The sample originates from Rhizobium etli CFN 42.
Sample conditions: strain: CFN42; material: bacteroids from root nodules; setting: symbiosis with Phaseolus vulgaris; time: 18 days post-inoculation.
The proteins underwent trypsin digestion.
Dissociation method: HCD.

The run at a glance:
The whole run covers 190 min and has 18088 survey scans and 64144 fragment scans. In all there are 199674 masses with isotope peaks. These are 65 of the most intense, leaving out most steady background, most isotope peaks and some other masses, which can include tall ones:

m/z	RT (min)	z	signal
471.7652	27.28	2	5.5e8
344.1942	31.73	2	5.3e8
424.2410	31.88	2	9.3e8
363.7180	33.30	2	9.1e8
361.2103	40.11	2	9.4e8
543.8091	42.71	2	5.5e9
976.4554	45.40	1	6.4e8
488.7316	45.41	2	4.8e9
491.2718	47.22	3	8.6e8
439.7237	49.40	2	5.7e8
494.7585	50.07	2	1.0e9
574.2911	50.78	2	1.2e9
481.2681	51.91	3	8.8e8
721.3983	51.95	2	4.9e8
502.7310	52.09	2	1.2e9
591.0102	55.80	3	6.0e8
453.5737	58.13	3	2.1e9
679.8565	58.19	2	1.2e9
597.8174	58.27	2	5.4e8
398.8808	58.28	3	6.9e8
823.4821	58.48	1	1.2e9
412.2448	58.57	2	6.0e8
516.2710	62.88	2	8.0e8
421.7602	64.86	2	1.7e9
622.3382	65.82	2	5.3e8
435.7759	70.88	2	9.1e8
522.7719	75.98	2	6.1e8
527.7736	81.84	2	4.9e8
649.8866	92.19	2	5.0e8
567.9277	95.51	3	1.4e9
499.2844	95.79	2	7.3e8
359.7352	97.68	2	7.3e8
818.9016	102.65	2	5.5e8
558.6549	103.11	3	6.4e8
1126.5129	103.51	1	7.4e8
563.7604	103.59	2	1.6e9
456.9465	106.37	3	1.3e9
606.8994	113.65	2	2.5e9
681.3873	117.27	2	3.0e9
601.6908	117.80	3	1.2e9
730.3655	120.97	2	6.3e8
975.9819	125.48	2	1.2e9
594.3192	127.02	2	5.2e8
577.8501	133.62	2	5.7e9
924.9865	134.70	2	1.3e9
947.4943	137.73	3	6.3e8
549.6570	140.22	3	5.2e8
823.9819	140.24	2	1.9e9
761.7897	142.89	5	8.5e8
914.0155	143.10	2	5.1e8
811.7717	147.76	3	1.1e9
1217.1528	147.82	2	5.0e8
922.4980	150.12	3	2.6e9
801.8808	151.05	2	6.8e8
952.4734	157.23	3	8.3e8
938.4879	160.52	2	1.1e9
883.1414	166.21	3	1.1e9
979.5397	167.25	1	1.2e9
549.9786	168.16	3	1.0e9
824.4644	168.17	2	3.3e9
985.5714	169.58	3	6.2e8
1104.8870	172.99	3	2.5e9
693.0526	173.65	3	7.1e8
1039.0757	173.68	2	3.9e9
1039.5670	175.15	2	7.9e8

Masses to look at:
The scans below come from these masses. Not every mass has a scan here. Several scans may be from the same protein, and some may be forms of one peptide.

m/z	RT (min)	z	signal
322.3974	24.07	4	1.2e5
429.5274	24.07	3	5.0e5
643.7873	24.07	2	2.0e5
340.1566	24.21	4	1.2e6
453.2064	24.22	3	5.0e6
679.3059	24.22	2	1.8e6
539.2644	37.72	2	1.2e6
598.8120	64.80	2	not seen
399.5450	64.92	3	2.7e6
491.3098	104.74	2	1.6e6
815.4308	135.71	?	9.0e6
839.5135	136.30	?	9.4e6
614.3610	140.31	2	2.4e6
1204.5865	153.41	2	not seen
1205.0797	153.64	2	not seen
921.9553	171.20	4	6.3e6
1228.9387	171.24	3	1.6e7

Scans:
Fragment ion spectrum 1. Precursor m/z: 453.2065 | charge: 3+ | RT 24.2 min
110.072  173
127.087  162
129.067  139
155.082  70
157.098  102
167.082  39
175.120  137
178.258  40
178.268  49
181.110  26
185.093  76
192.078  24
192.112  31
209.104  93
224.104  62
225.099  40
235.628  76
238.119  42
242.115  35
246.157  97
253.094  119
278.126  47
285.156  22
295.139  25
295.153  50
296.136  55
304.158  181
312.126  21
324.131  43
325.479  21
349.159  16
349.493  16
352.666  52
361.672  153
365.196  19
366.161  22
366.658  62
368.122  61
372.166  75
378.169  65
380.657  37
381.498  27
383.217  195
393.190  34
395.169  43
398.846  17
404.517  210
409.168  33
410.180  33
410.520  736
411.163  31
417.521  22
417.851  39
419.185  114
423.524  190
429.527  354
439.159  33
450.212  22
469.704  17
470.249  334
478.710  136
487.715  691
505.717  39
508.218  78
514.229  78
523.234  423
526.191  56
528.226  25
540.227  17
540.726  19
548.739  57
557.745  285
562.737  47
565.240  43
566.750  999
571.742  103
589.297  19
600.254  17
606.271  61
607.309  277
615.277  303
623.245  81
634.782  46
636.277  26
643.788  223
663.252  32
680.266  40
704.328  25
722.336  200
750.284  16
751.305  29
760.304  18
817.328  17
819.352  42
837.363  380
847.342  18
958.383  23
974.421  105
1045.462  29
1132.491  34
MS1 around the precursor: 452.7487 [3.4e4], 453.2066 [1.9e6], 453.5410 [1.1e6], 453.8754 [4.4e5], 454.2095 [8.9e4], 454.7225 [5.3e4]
ID: AGPSAHDDHSHAR
P(correct): 99%
Protein: Cytochrome c oxidase subunit 1 (ctaD, Q2KBM2)
Matched peaks:
  175.120 y1
  246.157 y2
  383.217 y3
  192.112 y3^2+
  470.249 y4
  235.628 y4^2+
  607.309 y5
  304.158 y5^2+
  722.336 y6
  361.672 y6^2+
  837.363 y7
  419.185 y7^2+
  974.421 y8
  487.715 y8^2+
  1045.462 y9
  523.234 y9^2+
  1132.491 y10
  566.750 y10^2+
  378.169 y10^3+
  615.277 y11^2+
  410.520 y11^3+
  643.788 y12^2+
  429.527 y12^3+
  129.067 b2
  636.277 b7
  751.305 b8
  589.297 y5-18
  295.153 y5-18^2+
  704.328 y6-18
  352.666 y6-18^2+
  819.352 y7-18
  410.180 y7-18^2+
  478.710 y8-18^2+
  514.229 y9-18^2+
  557.745 y10-18^2+
  606.271 y11-18^2+
  634.782 y12-18^2+
  295.139 b4-18
  127.087 int. GP-28
  155.082 int. GP
  157.098 int. PS-28
  167.082 int. PS-18
  181.110 int. AH-28
  185.093 int. PS
  209.104 int. AH
  224.104 int. GPS-18
  225.099 int. HS
  242.115 int. GPS
  253.094 int. HD
  278.126 int. SAH-18
  296.136 int. SAH
  324.131 int. AHD
  368.122 int. HDD
  393.190 int. PSAH
  411.163 int. SAHD
  439.159 int. AHDD
  508.218 int. PSAHD
  623.245 int. PSAHDD
  110.072 H immonium

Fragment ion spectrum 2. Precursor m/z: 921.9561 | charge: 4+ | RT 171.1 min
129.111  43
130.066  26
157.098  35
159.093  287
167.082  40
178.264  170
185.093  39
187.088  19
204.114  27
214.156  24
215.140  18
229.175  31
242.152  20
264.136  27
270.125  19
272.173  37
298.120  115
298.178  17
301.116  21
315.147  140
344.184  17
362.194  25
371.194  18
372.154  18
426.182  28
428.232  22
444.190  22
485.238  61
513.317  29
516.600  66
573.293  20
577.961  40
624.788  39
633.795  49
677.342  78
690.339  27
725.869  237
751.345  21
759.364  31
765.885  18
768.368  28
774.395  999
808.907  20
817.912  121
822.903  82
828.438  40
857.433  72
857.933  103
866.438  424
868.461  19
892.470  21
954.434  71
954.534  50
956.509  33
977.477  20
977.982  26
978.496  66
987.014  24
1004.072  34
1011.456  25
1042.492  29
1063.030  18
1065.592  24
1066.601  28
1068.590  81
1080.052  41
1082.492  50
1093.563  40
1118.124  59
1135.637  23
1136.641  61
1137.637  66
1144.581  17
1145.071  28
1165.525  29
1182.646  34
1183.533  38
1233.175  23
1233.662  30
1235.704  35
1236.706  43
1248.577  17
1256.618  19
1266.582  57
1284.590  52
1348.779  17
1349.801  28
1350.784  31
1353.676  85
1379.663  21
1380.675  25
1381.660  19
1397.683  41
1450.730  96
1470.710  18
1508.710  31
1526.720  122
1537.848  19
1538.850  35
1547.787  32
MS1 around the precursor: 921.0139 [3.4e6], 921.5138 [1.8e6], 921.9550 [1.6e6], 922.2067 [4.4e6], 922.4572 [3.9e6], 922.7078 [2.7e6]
ID: IAGENPWGEGATTLEWQLPSPPPYHQWEQLPR
P(correct): 99%
Protein: Cytochrome c oxidase subunit 1 (ctaD, Q2KBM2)
Matched peaks:
  272.173 y2
  513.317 y4
  828.438 y6
  956.509 y7
  1093.563 y8
  1256.618 y9
  1353.676 y10
  677.342 y10^2+
  1450.730 y11
  725.869 y11^2+
  1547.787 y12
  774.395 y12^2+
  516.600 y12^3+
  817.912 y13^2+
  866.438 y14^2+
  577.961 y14^3+
  987.014 y16^2+
  1080.052 y17^2+
  1144.581 y18^2+
  242.152 b3
  371.194 b4
  485.238 b5
  768.368 b7
  954.434 b9
  1011.456 b10
  1082.492 b11
  1284.590 b13
  1397.683 b14
  1526.720 b15
  765.885 y12-17^2+
  808.907 y13-18^2+
  857.433 y14-18^2+
  857.933 y14-17^2+
  978.496 y16-17^2+
  751.345 b7-17
  1165.525 b12-18
  1266.582 b13-18
  1379.663 b14-18
  1508.710 b15-18
  214.156 a3
  157.098 int. PS-28
  167.082 int. PS-18
  185.093 int. PS
  215.140 int. TL
  298.178 int. LPS
  301.116 int. GEN
  315.147 int. WQ
  344.184 int. TLE
  372.154 int. AGEN
  426.182 int. EWQ-18
  428.232 int. WQL
  444.190 int. EWQ
  159.093 W immonium
  1380.675 b14-18 isotope

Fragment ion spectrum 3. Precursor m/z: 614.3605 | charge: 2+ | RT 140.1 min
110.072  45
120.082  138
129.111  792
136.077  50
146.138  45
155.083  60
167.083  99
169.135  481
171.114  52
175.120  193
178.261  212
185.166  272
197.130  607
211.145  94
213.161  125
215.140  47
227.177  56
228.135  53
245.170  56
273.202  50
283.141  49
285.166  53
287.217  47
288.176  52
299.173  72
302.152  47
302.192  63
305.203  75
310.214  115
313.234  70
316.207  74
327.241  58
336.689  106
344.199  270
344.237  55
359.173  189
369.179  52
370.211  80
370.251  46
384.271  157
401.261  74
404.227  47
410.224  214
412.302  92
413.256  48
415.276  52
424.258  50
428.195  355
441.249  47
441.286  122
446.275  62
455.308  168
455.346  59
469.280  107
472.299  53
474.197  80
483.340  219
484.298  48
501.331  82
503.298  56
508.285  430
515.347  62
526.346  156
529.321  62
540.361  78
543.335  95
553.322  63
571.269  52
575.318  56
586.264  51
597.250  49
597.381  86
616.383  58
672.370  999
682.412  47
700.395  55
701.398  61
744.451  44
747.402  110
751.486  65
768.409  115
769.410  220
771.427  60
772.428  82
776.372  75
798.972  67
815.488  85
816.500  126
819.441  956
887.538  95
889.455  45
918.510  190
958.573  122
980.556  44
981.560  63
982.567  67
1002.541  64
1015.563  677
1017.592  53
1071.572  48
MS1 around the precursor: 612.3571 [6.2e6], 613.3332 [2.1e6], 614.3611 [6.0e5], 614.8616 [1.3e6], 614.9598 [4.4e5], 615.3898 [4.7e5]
ID: VLPVFPEALSR
P(correct): 98%
Protein: NADH:ubiquinone reductase (non-electrogenic) (RHE_PD00134, Q8KL48)
Matched peaks:
  175.120 y1
  446.275 y4
  575.318 y5
  672.370 y6
  336.689 y6^2+
  819.441 y7
  410.224 y7^2+
  918.510 y8
  1015.563 y9
  508.285 y9^2+
  213.161 b2
  310.214 b3
  185.166 a2
  344.199 int. PVF
  441.249 int. PVFP
  120.082 F immonium

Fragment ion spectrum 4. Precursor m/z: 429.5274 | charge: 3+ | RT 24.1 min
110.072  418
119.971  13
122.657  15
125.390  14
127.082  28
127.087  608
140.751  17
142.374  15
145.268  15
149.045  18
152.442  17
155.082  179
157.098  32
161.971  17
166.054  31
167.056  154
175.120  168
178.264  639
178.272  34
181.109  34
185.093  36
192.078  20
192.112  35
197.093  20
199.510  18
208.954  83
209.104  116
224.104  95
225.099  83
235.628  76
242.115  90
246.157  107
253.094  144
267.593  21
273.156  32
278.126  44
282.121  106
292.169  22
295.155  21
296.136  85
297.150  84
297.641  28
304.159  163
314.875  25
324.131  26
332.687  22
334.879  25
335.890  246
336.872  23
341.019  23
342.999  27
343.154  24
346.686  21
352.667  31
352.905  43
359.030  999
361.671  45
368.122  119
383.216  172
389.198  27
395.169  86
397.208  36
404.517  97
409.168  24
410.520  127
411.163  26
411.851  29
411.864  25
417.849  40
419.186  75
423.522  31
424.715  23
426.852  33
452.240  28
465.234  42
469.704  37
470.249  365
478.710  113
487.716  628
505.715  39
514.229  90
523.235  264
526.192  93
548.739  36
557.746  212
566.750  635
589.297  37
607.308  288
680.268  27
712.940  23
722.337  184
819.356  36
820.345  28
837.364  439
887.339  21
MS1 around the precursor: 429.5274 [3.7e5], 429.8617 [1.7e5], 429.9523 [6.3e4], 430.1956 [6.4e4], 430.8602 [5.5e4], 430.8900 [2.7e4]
Against scan 1, the neutral mass is about 71.04 Da lighter. Recurring here: scan 1's y6, y6^2+, y7, y7^2+, y8^2+, y9^2+, y10^2+ and y11^3+. Shifted by that mass: that scan's b8 to 680.268 (b7 here).
ID: GPSAHDDHSHAR
P(correct): 99%
Protein: Cytochrome c oxidase subunit 1 (ctaD, Q2KBM2)
Matched peaks:
  175.120 y1
  246.157 y2
  383.216 y3
  192.112 y3^2+
  470.249 y4
  235.628 y4^2+
  607.308 y5
  304.159 y5^2+
  722.337 y6
  361.671 y6^2+
  837.364 y7
  419.186 y7^2+
  487.716 y8^2+
  523.235 y9^2+
  566.750 y10^2+
  410.520 y11^3+
  155.082 b2
  242.115 b3
  680.268 b7
  409.168 b8^2+
  452.240 y4-18
  589.297 y5-18
  295.155 y5-18^2+
  352.667 y6-18^2+
  819.356 y7-18
  820.345 y7-17
  478.710 y8-18^2+
  514.229 y9-18^2+
  557.746 y10-18^2+
  224.104 b3-18
  127.087 a2
  423.522 parent-18^3+
  157.098 int. PS-28
  181.109 int. AH-28
  185.093 int. PS
  209.104 int. AH
  225.099 int. HS
  253.094 int. HD
  278.126 int. SAH-18
  296.136 int. SAH
  324.131 int. AHD
  368.122 int. HDD
  411.163 int. SAHD
  110.072 H immonium

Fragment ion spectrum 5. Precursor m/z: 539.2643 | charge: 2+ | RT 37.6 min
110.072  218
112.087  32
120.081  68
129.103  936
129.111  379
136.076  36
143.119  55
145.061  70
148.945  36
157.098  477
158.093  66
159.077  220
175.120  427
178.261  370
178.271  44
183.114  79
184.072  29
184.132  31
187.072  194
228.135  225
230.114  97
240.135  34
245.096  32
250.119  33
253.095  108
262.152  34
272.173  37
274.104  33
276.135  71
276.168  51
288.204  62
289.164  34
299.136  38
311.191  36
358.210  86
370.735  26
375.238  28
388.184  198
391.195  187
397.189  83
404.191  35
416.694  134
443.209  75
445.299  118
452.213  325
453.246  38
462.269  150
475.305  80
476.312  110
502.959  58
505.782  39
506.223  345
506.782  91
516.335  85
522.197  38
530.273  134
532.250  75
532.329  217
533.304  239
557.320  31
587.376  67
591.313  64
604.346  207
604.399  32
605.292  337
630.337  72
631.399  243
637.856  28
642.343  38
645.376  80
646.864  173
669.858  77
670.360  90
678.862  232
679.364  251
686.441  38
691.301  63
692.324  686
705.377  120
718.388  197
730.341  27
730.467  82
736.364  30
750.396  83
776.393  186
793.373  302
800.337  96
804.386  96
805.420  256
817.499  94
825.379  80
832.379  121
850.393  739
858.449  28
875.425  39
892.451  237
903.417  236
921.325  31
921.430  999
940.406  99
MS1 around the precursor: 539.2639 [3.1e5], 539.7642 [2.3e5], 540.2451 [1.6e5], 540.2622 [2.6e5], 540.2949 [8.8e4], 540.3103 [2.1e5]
ID: GVAGTSVDTDR
P(correct): 99%
Protein: Ribose ABC transporter, substrate-binding protein (rbsBch2, Q2K9A4)
Matched peaks:
  175.120 y1
  391.195 y3
  506.223 y4
  605.292 y5
  692.324 y6
  793.373 y7
  397.189 y7^2+
  850.393 y8
  921.430 y9
  157.098 b2
  228.135 b3
  903.417 b10
  158.093 y1-17
  388.184 y7-18^2+
  832.379 y8-18
  416.694 y8-18^2+
  452.213 y9-18^2+
  129.103 a2
  159.077 int. GT
  230.114 int. AGT
  112.087 R-17 immonium
Likely also present: DASSNAASLSR [z=2] - b2 187.072, y2 262.152, b3 274.104, y3 375.238, y4 462.269, y5 533.304, y6 604.346, y7 718.388, y8 805.420, y9 892.451

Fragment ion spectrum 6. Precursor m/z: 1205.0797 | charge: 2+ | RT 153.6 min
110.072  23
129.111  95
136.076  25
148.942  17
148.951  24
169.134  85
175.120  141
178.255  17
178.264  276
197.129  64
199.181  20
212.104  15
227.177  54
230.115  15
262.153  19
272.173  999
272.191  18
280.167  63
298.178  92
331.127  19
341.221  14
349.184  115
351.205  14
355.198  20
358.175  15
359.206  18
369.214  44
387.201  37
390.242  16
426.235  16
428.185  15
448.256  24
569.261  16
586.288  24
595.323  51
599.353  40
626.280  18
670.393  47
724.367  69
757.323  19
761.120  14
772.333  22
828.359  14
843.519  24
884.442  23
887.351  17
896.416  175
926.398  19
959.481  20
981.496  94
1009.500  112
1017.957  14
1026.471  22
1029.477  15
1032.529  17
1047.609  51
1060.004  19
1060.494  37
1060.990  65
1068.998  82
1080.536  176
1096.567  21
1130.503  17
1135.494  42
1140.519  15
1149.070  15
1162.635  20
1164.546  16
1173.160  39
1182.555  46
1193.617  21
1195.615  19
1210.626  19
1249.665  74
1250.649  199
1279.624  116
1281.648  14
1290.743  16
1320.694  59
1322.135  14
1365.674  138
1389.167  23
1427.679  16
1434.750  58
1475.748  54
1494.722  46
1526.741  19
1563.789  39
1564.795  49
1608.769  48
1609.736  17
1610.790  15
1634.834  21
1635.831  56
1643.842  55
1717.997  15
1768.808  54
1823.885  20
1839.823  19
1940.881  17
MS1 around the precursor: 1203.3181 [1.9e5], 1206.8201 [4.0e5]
ID: TGIPVTAC(+57.02)NEN(+0.98)GIAIGDEFVSSR as its M+1 isotope
P(correct): 90%
Protein: NADH:ubiquinone reductase (non-electrogenic) (RHE_PD00134, Q8KL48)
Matched peaks:
  175.120 y1
  262.153 y2
  349.184 y3
  448.256 y4
  595.323 y5
  724.367 y6
  896.416 y8
  1009.500 y9
  1080.536 y10
  1193.617 y11
  1250.649 y12
  1365.674 y13
  1494.722 y14
  1608.769 y15
  1768.808 y16
  1839.823 y17
  1940.881 y18
  1068.998 y20^2+
  369.214 b4
  1060.004 y20-18^2+
  1060.494 y20-17^2+
  351.205 b4-18
  1026.471 b10-17
  1140.519 b11-18
  341.221 a4
  280.167 int. PVT-18
  298.178 int. PVT
  1060.990 y20-17^2+ isotope

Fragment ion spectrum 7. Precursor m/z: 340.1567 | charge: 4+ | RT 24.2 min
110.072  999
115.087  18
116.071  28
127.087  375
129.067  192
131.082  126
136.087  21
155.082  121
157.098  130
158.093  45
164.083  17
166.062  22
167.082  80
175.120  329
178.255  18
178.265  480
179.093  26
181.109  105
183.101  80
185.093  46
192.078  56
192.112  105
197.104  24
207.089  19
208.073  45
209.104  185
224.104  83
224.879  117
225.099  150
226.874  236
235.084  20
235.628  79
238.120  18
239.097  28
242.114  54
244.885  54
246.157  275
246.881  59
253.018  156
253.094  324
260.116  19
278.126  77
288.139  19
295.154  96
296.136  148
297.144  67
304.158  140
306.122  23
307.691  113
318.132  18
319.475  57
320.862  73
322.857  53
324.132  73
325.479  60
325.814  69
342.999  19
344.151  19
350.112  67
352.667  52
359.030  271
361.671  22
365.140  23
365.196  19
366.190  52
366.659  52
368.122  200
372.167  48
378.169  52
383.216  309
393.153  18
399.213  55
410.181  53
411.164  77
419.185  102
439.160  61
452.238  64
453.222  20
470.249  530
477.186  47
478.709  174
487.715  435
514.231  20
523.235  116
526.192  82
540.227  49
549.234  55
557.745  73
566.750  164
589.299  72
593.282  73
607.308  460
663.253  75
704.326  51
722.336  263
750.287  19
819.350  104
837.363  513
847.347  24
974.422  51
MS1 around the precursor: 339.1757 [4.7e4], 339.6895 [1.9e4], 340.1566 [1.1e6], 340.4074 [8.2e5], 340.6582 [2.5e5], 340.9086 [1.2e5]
Same neutral mass as scan 1, at another charge and at about the same time. Shared peaks include scan 1's y6^2+, y7, y7^2+, y8, y8^2+, y9^2+, y10^2+ and y10^3+.
ID: AGPSAHDDHSHAR
P(correct): 99%
Protein: Cytochrome c oxidase subunit 1 (ctaD, Q2KBM2)
Matched peaks:
  175.120 y1
  246.157 y2
  383.216 y3
  192.112 y3^2+
  470.249 y4
  235.628 y4^2+
  607.308 y5
  304.158 y5^2+
  722.336 y6
  361.671 y6^2+
  837.363 y7
  419.185 y7^2+
  974.422 y8
  487.715 y8^2+
  325.479 y8^3+
  523.235 y9^2+
  566.750 y10^2+
  378.169 y10^3+
  129.067 b2
  158.093 y1-17
  366.190 y3-17
  452.238 y4-18
  453.222 y4-17
  589.299 y5-18
  295.154 y5-18^2+
  704.326 y6-18
  352.667 y6-18^2+
  819.350 y7-18
  410.181 y7-18^2+
  478.709 y8-18^2+
  514.231 y9-18^2+
  557.745 y10-18^2+
  127.087 int. GP-28
  155.082 int. GP
  157.098 int. PS-28
  167.082 int. PS-18
  181.109 int. AH-28
  185.093 int. PS
  197.104 int. HS-28
  207.089 int. HS-18
  209.104 int. AH
  224.104 int. GPS-18
  225.099 int. HS
  242.114 int. GPS
  253.094 int. HD
  278.126 int. SAH-18
  296.136 int. SAH
  324.132 int. AHD
  368.122 int. HDD
  411.164 int. SAHD
  439.160 int. AHDD
  477.186 int. DHSH
  110.072 H immonium
  325.814 y8^3+ isotope

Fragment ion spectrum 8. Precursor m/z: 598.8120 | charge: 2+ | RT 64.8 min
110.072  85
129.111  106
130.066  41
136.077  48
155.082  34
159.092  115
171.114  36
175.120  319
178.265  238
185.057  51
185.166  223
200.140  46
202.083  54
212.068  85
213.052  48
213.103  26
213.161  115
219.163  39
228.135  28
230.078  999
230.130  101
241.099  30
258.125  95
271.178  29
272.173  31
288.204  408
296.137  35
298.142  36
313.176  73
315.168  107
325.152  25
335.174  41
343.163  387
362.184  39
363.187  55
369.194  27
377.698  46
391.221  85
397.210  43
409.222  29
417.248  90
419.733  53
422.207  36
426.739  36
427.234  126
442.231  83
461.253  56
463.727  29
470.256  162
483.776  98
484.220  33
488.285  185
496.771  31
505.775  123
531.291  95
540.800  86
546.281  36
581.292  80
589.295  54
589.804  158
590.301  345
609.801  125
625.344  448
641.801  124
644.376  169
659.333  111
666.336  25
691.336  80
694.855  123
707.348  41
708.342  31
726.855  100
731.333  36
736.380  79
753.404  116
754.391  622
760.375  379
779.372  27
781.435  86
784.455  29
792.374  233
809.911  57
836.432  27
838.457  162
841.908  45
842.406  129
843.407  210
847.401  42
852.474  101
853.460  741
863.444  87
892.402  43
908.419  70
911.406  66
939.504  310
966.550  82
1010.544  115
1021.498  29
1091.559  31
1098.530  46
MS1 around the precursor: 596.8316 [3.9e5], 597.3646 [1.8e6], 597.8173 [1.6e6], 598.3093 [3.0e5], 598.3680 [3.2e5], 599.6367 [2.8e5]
ID: WATGHLNELR
P(correct): 99%
Protein: Myo-inositol 2-dehydrogenase protein (thuBf, Q2JZ90)
Matched peaks:
  175.120 y1
  288.204 y2
  417.248 y3
  531.291 y4
  644.376 y5
  781.435 y6
  391.221 y6^2+
  838.457 y7
  419.733 y7^2+
  939.504 y8
  470.256 y8^2+
  1010.544 y9
  505.775 y9^2+
  258.125 b2
  666.336 b6
  271.178 y2-17
  461.253 y8-18^2+
  496.771 y9-18^2+
  892.402 b8-17
  230.130 a2
  589.804 parent-18^2+
  590.301 parent-17^2+
  296.137 int. TGH
  409.222 int. TGHL
  110.072 H immonium
  159.092 W immonium
Likely also present: DNIVQHAELR [z=2] - b2 230.078, b3 343.163, b4 442.231, y4 488.285, y5 625.344, b6 707.348, y6 753.404, y7 852.474

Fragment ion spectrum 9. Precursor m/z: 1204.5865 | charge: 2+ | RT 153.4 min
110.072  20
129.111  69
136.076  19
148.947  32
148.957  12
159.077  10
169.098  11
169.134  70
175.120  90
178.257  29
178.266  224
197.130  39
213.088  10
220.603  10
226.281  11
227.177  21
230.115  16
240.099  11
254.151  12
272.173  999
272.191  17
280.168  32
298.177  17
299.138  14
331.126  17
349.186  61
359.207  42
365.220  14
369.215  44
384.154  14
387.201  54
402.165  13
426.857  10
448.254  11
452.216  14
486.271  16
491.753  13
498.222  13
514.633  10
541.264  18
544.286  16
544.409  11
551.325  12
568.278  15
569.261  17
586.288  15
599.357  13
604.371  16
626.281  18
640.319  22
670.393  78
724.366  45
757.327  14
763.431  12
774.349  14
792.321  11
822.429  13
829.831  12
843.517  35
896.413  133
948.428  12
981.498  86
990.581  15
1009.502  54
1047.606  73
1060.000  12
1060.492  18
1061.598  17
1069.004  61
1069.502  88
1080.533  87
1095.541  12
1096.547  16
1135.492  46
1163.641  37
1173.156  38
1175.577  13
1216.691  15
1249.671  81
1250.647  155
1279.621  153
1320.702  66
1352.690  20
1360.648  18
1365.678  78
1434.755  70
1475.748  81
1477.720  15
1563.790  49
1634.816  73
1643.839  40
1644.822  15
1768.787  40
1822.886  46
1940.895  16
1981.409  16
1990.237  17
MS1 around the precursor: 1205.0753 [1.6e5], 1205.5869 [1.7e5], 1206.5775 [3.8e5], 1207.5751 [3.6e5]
ID: TGIPVTAC(+57.02)NEN(+0.98)GIAIGDEFVSSR
P(correct): 90%
Protein: NADH:ubiquinone reductase (non-electrogenic) (RHE_PD00134, Q8KL48)
Matched peaks:
  175.120 y1
  349.186 y3
  448.254 y4
  724.366 y6
  896.413 y8
  1009.502 y9
  1080.533 y10
  1250.647 y12
  1365.678 y13
  1768.787 y16
  1940.895 y18
  1069.004 y20^2+
  159.077 b2
  369.215 b4
  1060.000 y20-18^2+
  1060.492 y20-17^2+
  254.151 b3-18
  551.325 b6-18
  280.168 int. PVT-18
  298.177 int. PVT
  1069.502 y20^2+ isotope

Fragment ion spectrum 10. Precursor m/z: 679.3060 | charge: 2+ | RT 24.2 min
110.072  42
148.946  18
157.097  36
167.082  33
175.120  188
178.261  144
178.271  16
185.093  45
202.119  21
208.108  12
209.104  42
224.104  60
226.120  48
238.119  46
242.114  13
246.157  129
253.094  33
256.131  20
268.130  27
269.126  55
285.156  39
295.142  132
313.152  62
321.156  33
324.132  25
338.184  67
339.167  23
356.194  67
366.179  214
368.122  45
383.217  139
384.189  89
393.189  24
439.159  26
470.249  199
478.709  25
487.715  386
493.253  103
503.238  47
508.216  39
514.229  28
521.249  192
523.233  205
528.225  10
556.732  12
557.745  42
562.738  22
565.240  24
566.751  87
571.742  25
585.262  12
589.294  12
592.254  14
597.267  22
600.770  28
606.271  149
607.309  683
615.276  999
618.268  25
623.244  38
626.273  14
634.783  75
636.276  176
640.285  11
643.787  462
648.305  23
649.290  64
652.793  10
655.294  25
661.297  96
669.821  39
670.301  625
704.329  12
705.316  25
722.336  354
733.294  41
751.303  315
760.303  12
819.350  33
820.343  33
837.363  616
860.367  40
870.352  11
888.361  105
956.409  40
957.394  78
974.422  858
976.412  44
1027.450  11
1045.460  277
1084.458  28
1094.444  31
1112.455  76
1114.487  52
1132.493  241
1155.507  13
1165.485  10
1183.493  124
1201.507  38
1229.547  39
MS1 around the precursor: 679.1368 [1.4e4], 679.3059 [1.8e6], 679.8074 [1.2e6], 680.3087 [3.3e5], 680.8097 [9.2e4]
Same neutral mass as scan 1, in a different charge state and at about the same time. Recurring here: that scan's y8, y8^2+, y9, y9^2+, y10, y10^2+, y11^2+ and y12^2+.
ID: AGPSAHDDHSHAR
P(correct): 99%
Protein: Cytochrome c oxidase subunit 1 (ctaD, Q2KBM2)
Matched peaks:
  175.120 y1
  246.157 y2
  383.217 y3
  470.249 y4
  607.309 y5
  722.336 y6
  837.363 y7
  974.422 y8
  487.715 y8^2+
  1045.460 y9
  523.233 y9^2+
  1132.493 y10
  566.751 y10^2+
  1229.547 y11
  615.276 y11^2+
  643.787 y12^2+
  226.120 b3
  313.152 b4
  384.189 b5
  521.249 b6
  636.276 b7
  751.303 b8
  888.361 b9
  1112.455 b11
  556.732 b11^2+
  1183.493 b12
  592.254 b12^2+
  589.294 y5-18
  704.329 y6-18
  705.316 y6-17
  819.350 y7-18
  820.343 y7-17
  956.409 y8-18
  478.709 y8-18^2+
  1027.450 y9-18
  514.229 y9-18^2+
  1114.487 y10-18
  557.745 y10-18^2+
  606.271 y11-18^2+
  634.783 y12-18^2+
  208.108 b3-18
  295.142 b4-18
  366.179 b5-18
  503.238 b6-18
  618.268 b7-18
  733.294 b8-18
  870.352 b9-18
  1094.444 b11-18
  1165.485 b12-18
  285.156 a4
  356.194 a5
  493.253 a6
  860.367 a9
  1084.458 a11
  670.301 parent-18^2+
  157.097 int. PS-28
  167.082 int. PS-18
  185.093 int. PS
  209.104 int. AH
  224.104 int. GPS-18
  238.119 int. PSA-18
  242.114 int. GPS
  253.094 int. HD
  256.131 int. PSA
  324.132 int. AHD
  368.122 int. HDD
  393.189 int. PSAH
  439.159 int. AHDD
  508.216 int. PSAHD
  623.244 int. PSAHDD
  110.072 H immonium

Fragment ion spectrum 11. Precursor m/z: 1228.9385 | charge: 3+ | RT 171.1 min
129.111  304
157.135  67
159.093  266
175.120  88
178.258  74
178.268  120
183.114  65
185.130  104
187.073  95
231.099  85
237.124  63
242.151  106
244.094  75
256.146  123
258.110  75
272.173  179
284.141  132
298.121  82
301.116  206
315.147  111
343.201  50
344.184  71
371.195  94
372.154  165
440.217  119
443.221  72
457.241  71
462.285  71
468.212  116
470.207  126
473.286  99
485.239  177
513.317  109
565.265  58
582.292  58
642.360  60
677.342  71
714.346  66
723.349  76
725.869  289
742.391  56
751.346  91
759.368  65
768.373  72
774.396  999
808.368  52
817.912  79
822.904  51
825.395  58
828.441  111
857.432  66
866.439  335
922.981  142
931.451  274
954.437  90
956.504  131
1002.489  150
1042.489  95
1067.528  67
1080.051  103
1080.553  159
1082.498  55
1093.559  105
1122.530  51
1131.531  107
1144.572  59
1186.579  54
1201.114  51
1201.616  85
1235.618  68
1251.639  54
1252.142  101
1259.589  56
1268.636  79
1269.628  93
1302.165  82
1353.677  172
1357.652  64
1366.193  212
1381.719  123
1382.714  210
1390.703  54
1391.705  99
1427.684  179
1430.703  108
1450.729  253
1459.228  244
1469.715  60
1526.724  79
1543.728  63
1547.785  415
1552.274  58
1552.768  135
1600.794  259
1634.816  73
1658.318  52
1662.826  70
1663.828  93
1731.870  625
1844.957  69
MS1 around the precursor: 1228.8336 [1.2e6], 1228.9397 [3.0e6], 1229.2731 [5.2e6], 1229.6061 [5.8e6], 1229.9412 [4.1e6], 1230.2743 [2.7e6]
The same neutral mass as scan 2, in a different charge state and at about the same time. The peaks in common include scan 2's y11, y11^2+, y12, y12^2+, y13^2+, y14^2+, y17^2+ and y18^2+.
ID: IAGENPWGEGATTLEWQLPSPPPYHQWEQLPR
P(correct): 99%
Protein: Cytochrome c oxidase subunit 1 (ctaD, Q2KBM2)
Matched peaks:
  175.120 y1
  272.173 y2
  513.317 y4
  642.360 y5
  828.441 y6
  956.504 y7
  1093.559 y8
  1353.677 y10
  677.342 y10^2+
  1450.729 y11
  725.869 y11^2+
  1547.785 y12
  774.396 y12^2+
  1634.816 y13
  817.912 y13^2+
  1731.870 y14
  866.439 y14^2+
  1844.957 y15
  922.981 y15^2+
  1080.051 y17^2+
  1144.572 y18^2+
  1201.114 y19^2+
  1251.639 y20^2+
  1302.165 y21^2+
  1366.193 y23^2+
  1430.703 y24^2+
  1459.228 y25^2+
  1552.274 y26^2+
  1600.794 y27^2+
  185.130 b2
  242.151 b3
  371.195 b4
  485.239 b5
  582.292 b6
  768.373 b7
  825.395 b8
  954.437 b9
  1082.498 b11
  1526.724 b15
  857.432 y14-18^2+
  468.212 b5-17
  565.265 b6-17
  751.346 b7-17
  808.368 b8-17
  157.135 a2
  343.201 a4
  457.241 a5
  187.073 int. GE
  244.094 int. EN
  256.146 int. PW-28
  258.110 int. EQ
  284.141 int. PW
  301.116 int. GEN
  315.147 int. WQ
  344.184 int. TLE
  372.154 int. AGEN
  470.207 int. PWGE
  159.093 W immonium
  1080.553 y17^2+ isotope
  1201.616 y19^2+ isotope
  1252.142 y20^2+ isotope
  1552.768 y26^2+ isotope

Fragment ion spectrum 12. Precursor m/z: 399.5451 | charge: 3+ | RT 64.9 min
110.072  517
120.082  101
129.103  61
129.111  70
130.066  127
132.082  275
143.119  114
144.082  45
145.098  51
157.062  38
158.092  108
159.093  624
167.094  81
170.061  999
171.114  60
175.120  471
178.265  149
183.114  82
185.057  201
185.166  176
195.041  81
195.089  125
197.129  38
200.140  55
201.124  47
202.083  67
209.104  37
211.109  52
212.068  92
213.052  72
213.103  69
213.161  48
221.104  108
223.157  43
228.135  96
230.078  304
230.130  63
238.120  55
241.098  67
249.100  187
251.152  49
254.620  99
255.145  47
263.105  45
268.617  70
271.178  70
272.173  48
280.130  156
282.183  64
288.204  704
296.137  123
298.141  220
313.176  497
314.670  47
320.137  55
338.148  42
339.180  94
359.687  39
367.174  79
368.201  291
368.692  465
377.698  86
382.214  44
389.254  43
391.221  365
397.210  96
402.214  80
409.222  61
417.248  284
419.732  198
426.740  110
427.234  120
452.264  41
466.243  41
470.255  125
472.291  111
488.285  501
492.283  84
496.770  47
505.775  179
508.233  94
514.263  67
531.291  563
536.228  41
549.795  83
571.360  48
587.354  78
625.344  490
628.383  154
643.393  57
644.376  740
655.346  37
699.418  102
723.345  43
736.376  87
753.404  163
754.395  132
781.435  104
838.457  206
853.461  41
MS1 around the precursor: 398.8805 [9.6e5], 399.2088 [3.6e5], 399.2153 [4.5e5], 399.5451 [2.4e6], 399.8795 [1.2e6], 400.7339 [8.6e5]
The same neutral mass as scan 8, in a different charge state and at about the same time. Shared peaks include scan 8's y4, y5, y6, y6^2+, y7, y7^2+, y8^2+ and y9^2+.
ID: WATGHLNELR
P(correct): 99%
Protein: Myo-inositol 2-dehydrogenase protein (thuBf, Q2JZ90)
Matched peaks:
  175.120 y1
  288.204 y2
  417.248 y3
  531.291 y4
  644.376 y5
  781.435 y6
  391.221 y6^2+
  838.457 y7
  419.732 y7^2+
  470.255 y8^2+
  505.775 y9^2+
  158.092 y1-17
  271.178 y2-17
  514.263 y4-17
  382.214 y6-18^2+
  496.770 y9-18^2+
  230.130 a2
  296.137 int. TGH
  367.174 int. ATGH
  409.222 int. TGHL
  110.072 H immonium
  159.093 W immonium

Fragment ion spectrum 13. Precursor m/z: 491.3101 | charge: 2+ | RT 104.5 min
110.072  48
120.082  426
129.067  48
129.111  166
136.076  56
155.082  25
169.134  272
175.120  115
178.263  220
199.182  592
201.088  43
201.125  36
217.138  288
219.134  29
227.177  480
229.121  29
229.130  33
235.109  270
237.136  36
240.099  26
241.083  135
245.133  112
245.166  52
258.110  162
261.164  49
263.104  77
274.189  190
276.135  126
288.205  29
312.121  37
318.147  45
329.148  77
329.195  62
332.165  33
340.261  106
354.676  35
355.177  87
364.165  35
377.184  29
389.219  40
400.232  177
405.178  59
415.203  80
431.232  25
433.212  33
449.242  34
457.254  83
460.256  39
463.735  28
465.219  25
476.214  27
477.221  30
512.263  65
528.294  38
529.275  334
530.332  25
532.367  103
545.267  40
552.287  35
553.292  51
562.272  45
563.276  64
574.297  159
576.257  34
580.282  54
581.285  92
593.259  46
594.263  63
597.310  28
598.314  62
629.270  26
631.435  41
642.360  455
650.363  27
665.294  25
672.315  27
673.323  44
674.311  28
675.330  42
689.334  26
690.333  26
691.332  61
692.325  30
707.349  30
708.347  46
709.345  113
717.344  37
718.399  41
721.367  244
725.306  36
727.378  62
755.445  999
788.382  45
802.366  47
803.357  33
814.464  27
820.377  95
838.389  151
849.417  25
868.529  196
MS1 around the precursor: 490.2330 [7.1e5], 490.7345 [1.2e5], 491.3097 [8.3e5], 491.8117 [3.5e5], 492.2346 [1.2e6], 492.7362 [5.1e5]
ID: ILLIEAGPR
P(correct): 99%
Protein: NADH:ubiquinone reductase (non-electrogenic) (RHE_PD00134, Q8KL48)
Matched peaks:
  175.120 y1
  329.195 y3
  400.232 y4
  529.275 y5
  642.360 y6
  755.445 y7
  868.529 y8
  227.177 b2
  340.261 b3
  199.182 a2
  240.099 int. EAG-18
  258.110 int. EAG
Likely also present: DFFNADVR [z=2] - b2 263.104, y2 274.189, y3 389.219, y4 460.256, y5 574.297, y6 721.367

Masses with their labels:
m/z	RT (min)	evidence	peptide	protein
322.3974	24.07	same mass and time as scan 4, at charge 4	GPSAHDDHSHAR	ctaD
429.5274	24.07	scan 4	GPSAHDDHSHAR	ctaD
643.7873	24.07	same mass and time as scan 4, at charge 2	GPSAHDDHSHAR	ctaD
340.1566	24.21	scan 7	AGPSAHDDHSHAR	ctaD
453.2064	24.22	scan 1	AGPSAHDDHSHAR	ctaD
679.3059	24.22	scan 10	AGPSAHDDHSHAR	ctaD
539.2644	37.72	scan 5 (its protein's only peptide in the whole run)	GVAGTSVDTDR	rbsBch2 (rests on one peptide)
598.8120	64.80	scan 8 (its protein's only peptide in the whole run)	WATGHLNELR	thuBf (rests on one peptide)
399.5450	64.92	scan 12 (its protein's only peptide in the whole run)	WATGHLNELR	thuBf (rests on one peptide)
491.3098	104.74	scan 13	ILLIEAGPR	NADH:ubiquinone reductase (non-electrogenic) (Q8KL48)
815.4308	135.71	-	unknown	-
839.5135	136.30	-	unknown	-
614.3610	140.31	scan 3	VLPVFPEALSR	NADH:ubiquinone reductase (non-electrogenic) (Q8KL48)
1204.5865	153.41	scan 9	TGIPVTAC(+57.02)NEN(+0.98)GIAIGDEFVSSR	NADH:ubiquinone reductase (non-electrogenic) (Q8KL48)
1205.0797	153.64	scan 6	TGIPVTAC(+57.02)NEN(+0.98)GIAIGDEFVSSR as its M+1 isotope	NADH:ubiquinone reductase (non-electrogenic) (Q8KL48)
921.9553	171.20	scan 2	IAGENPWGEGATTLEWQLPSPPPYHQWEQLPR	ctaD
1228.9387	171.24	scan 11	IAGENPWGEGATTLEWQLPSPPPYHQWEQLPR	ctaD

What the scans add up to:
- Scans 1, 2, 4, 7, 10 and 11: 3 peptides of Cytochrome c oxidase subunit 1 (ctaD, Q2KBM2). These scans cover residues 2-14 and 533-564 of its 566 residues.
- Scans 3, 6, 9 and 13: 3 peptides of NADH:ubiquinone reductase (non-electrogenic) (RHE_PD00134, Q8KL48). These scans cover residues 197-216 and 231-253 of its 421 residues.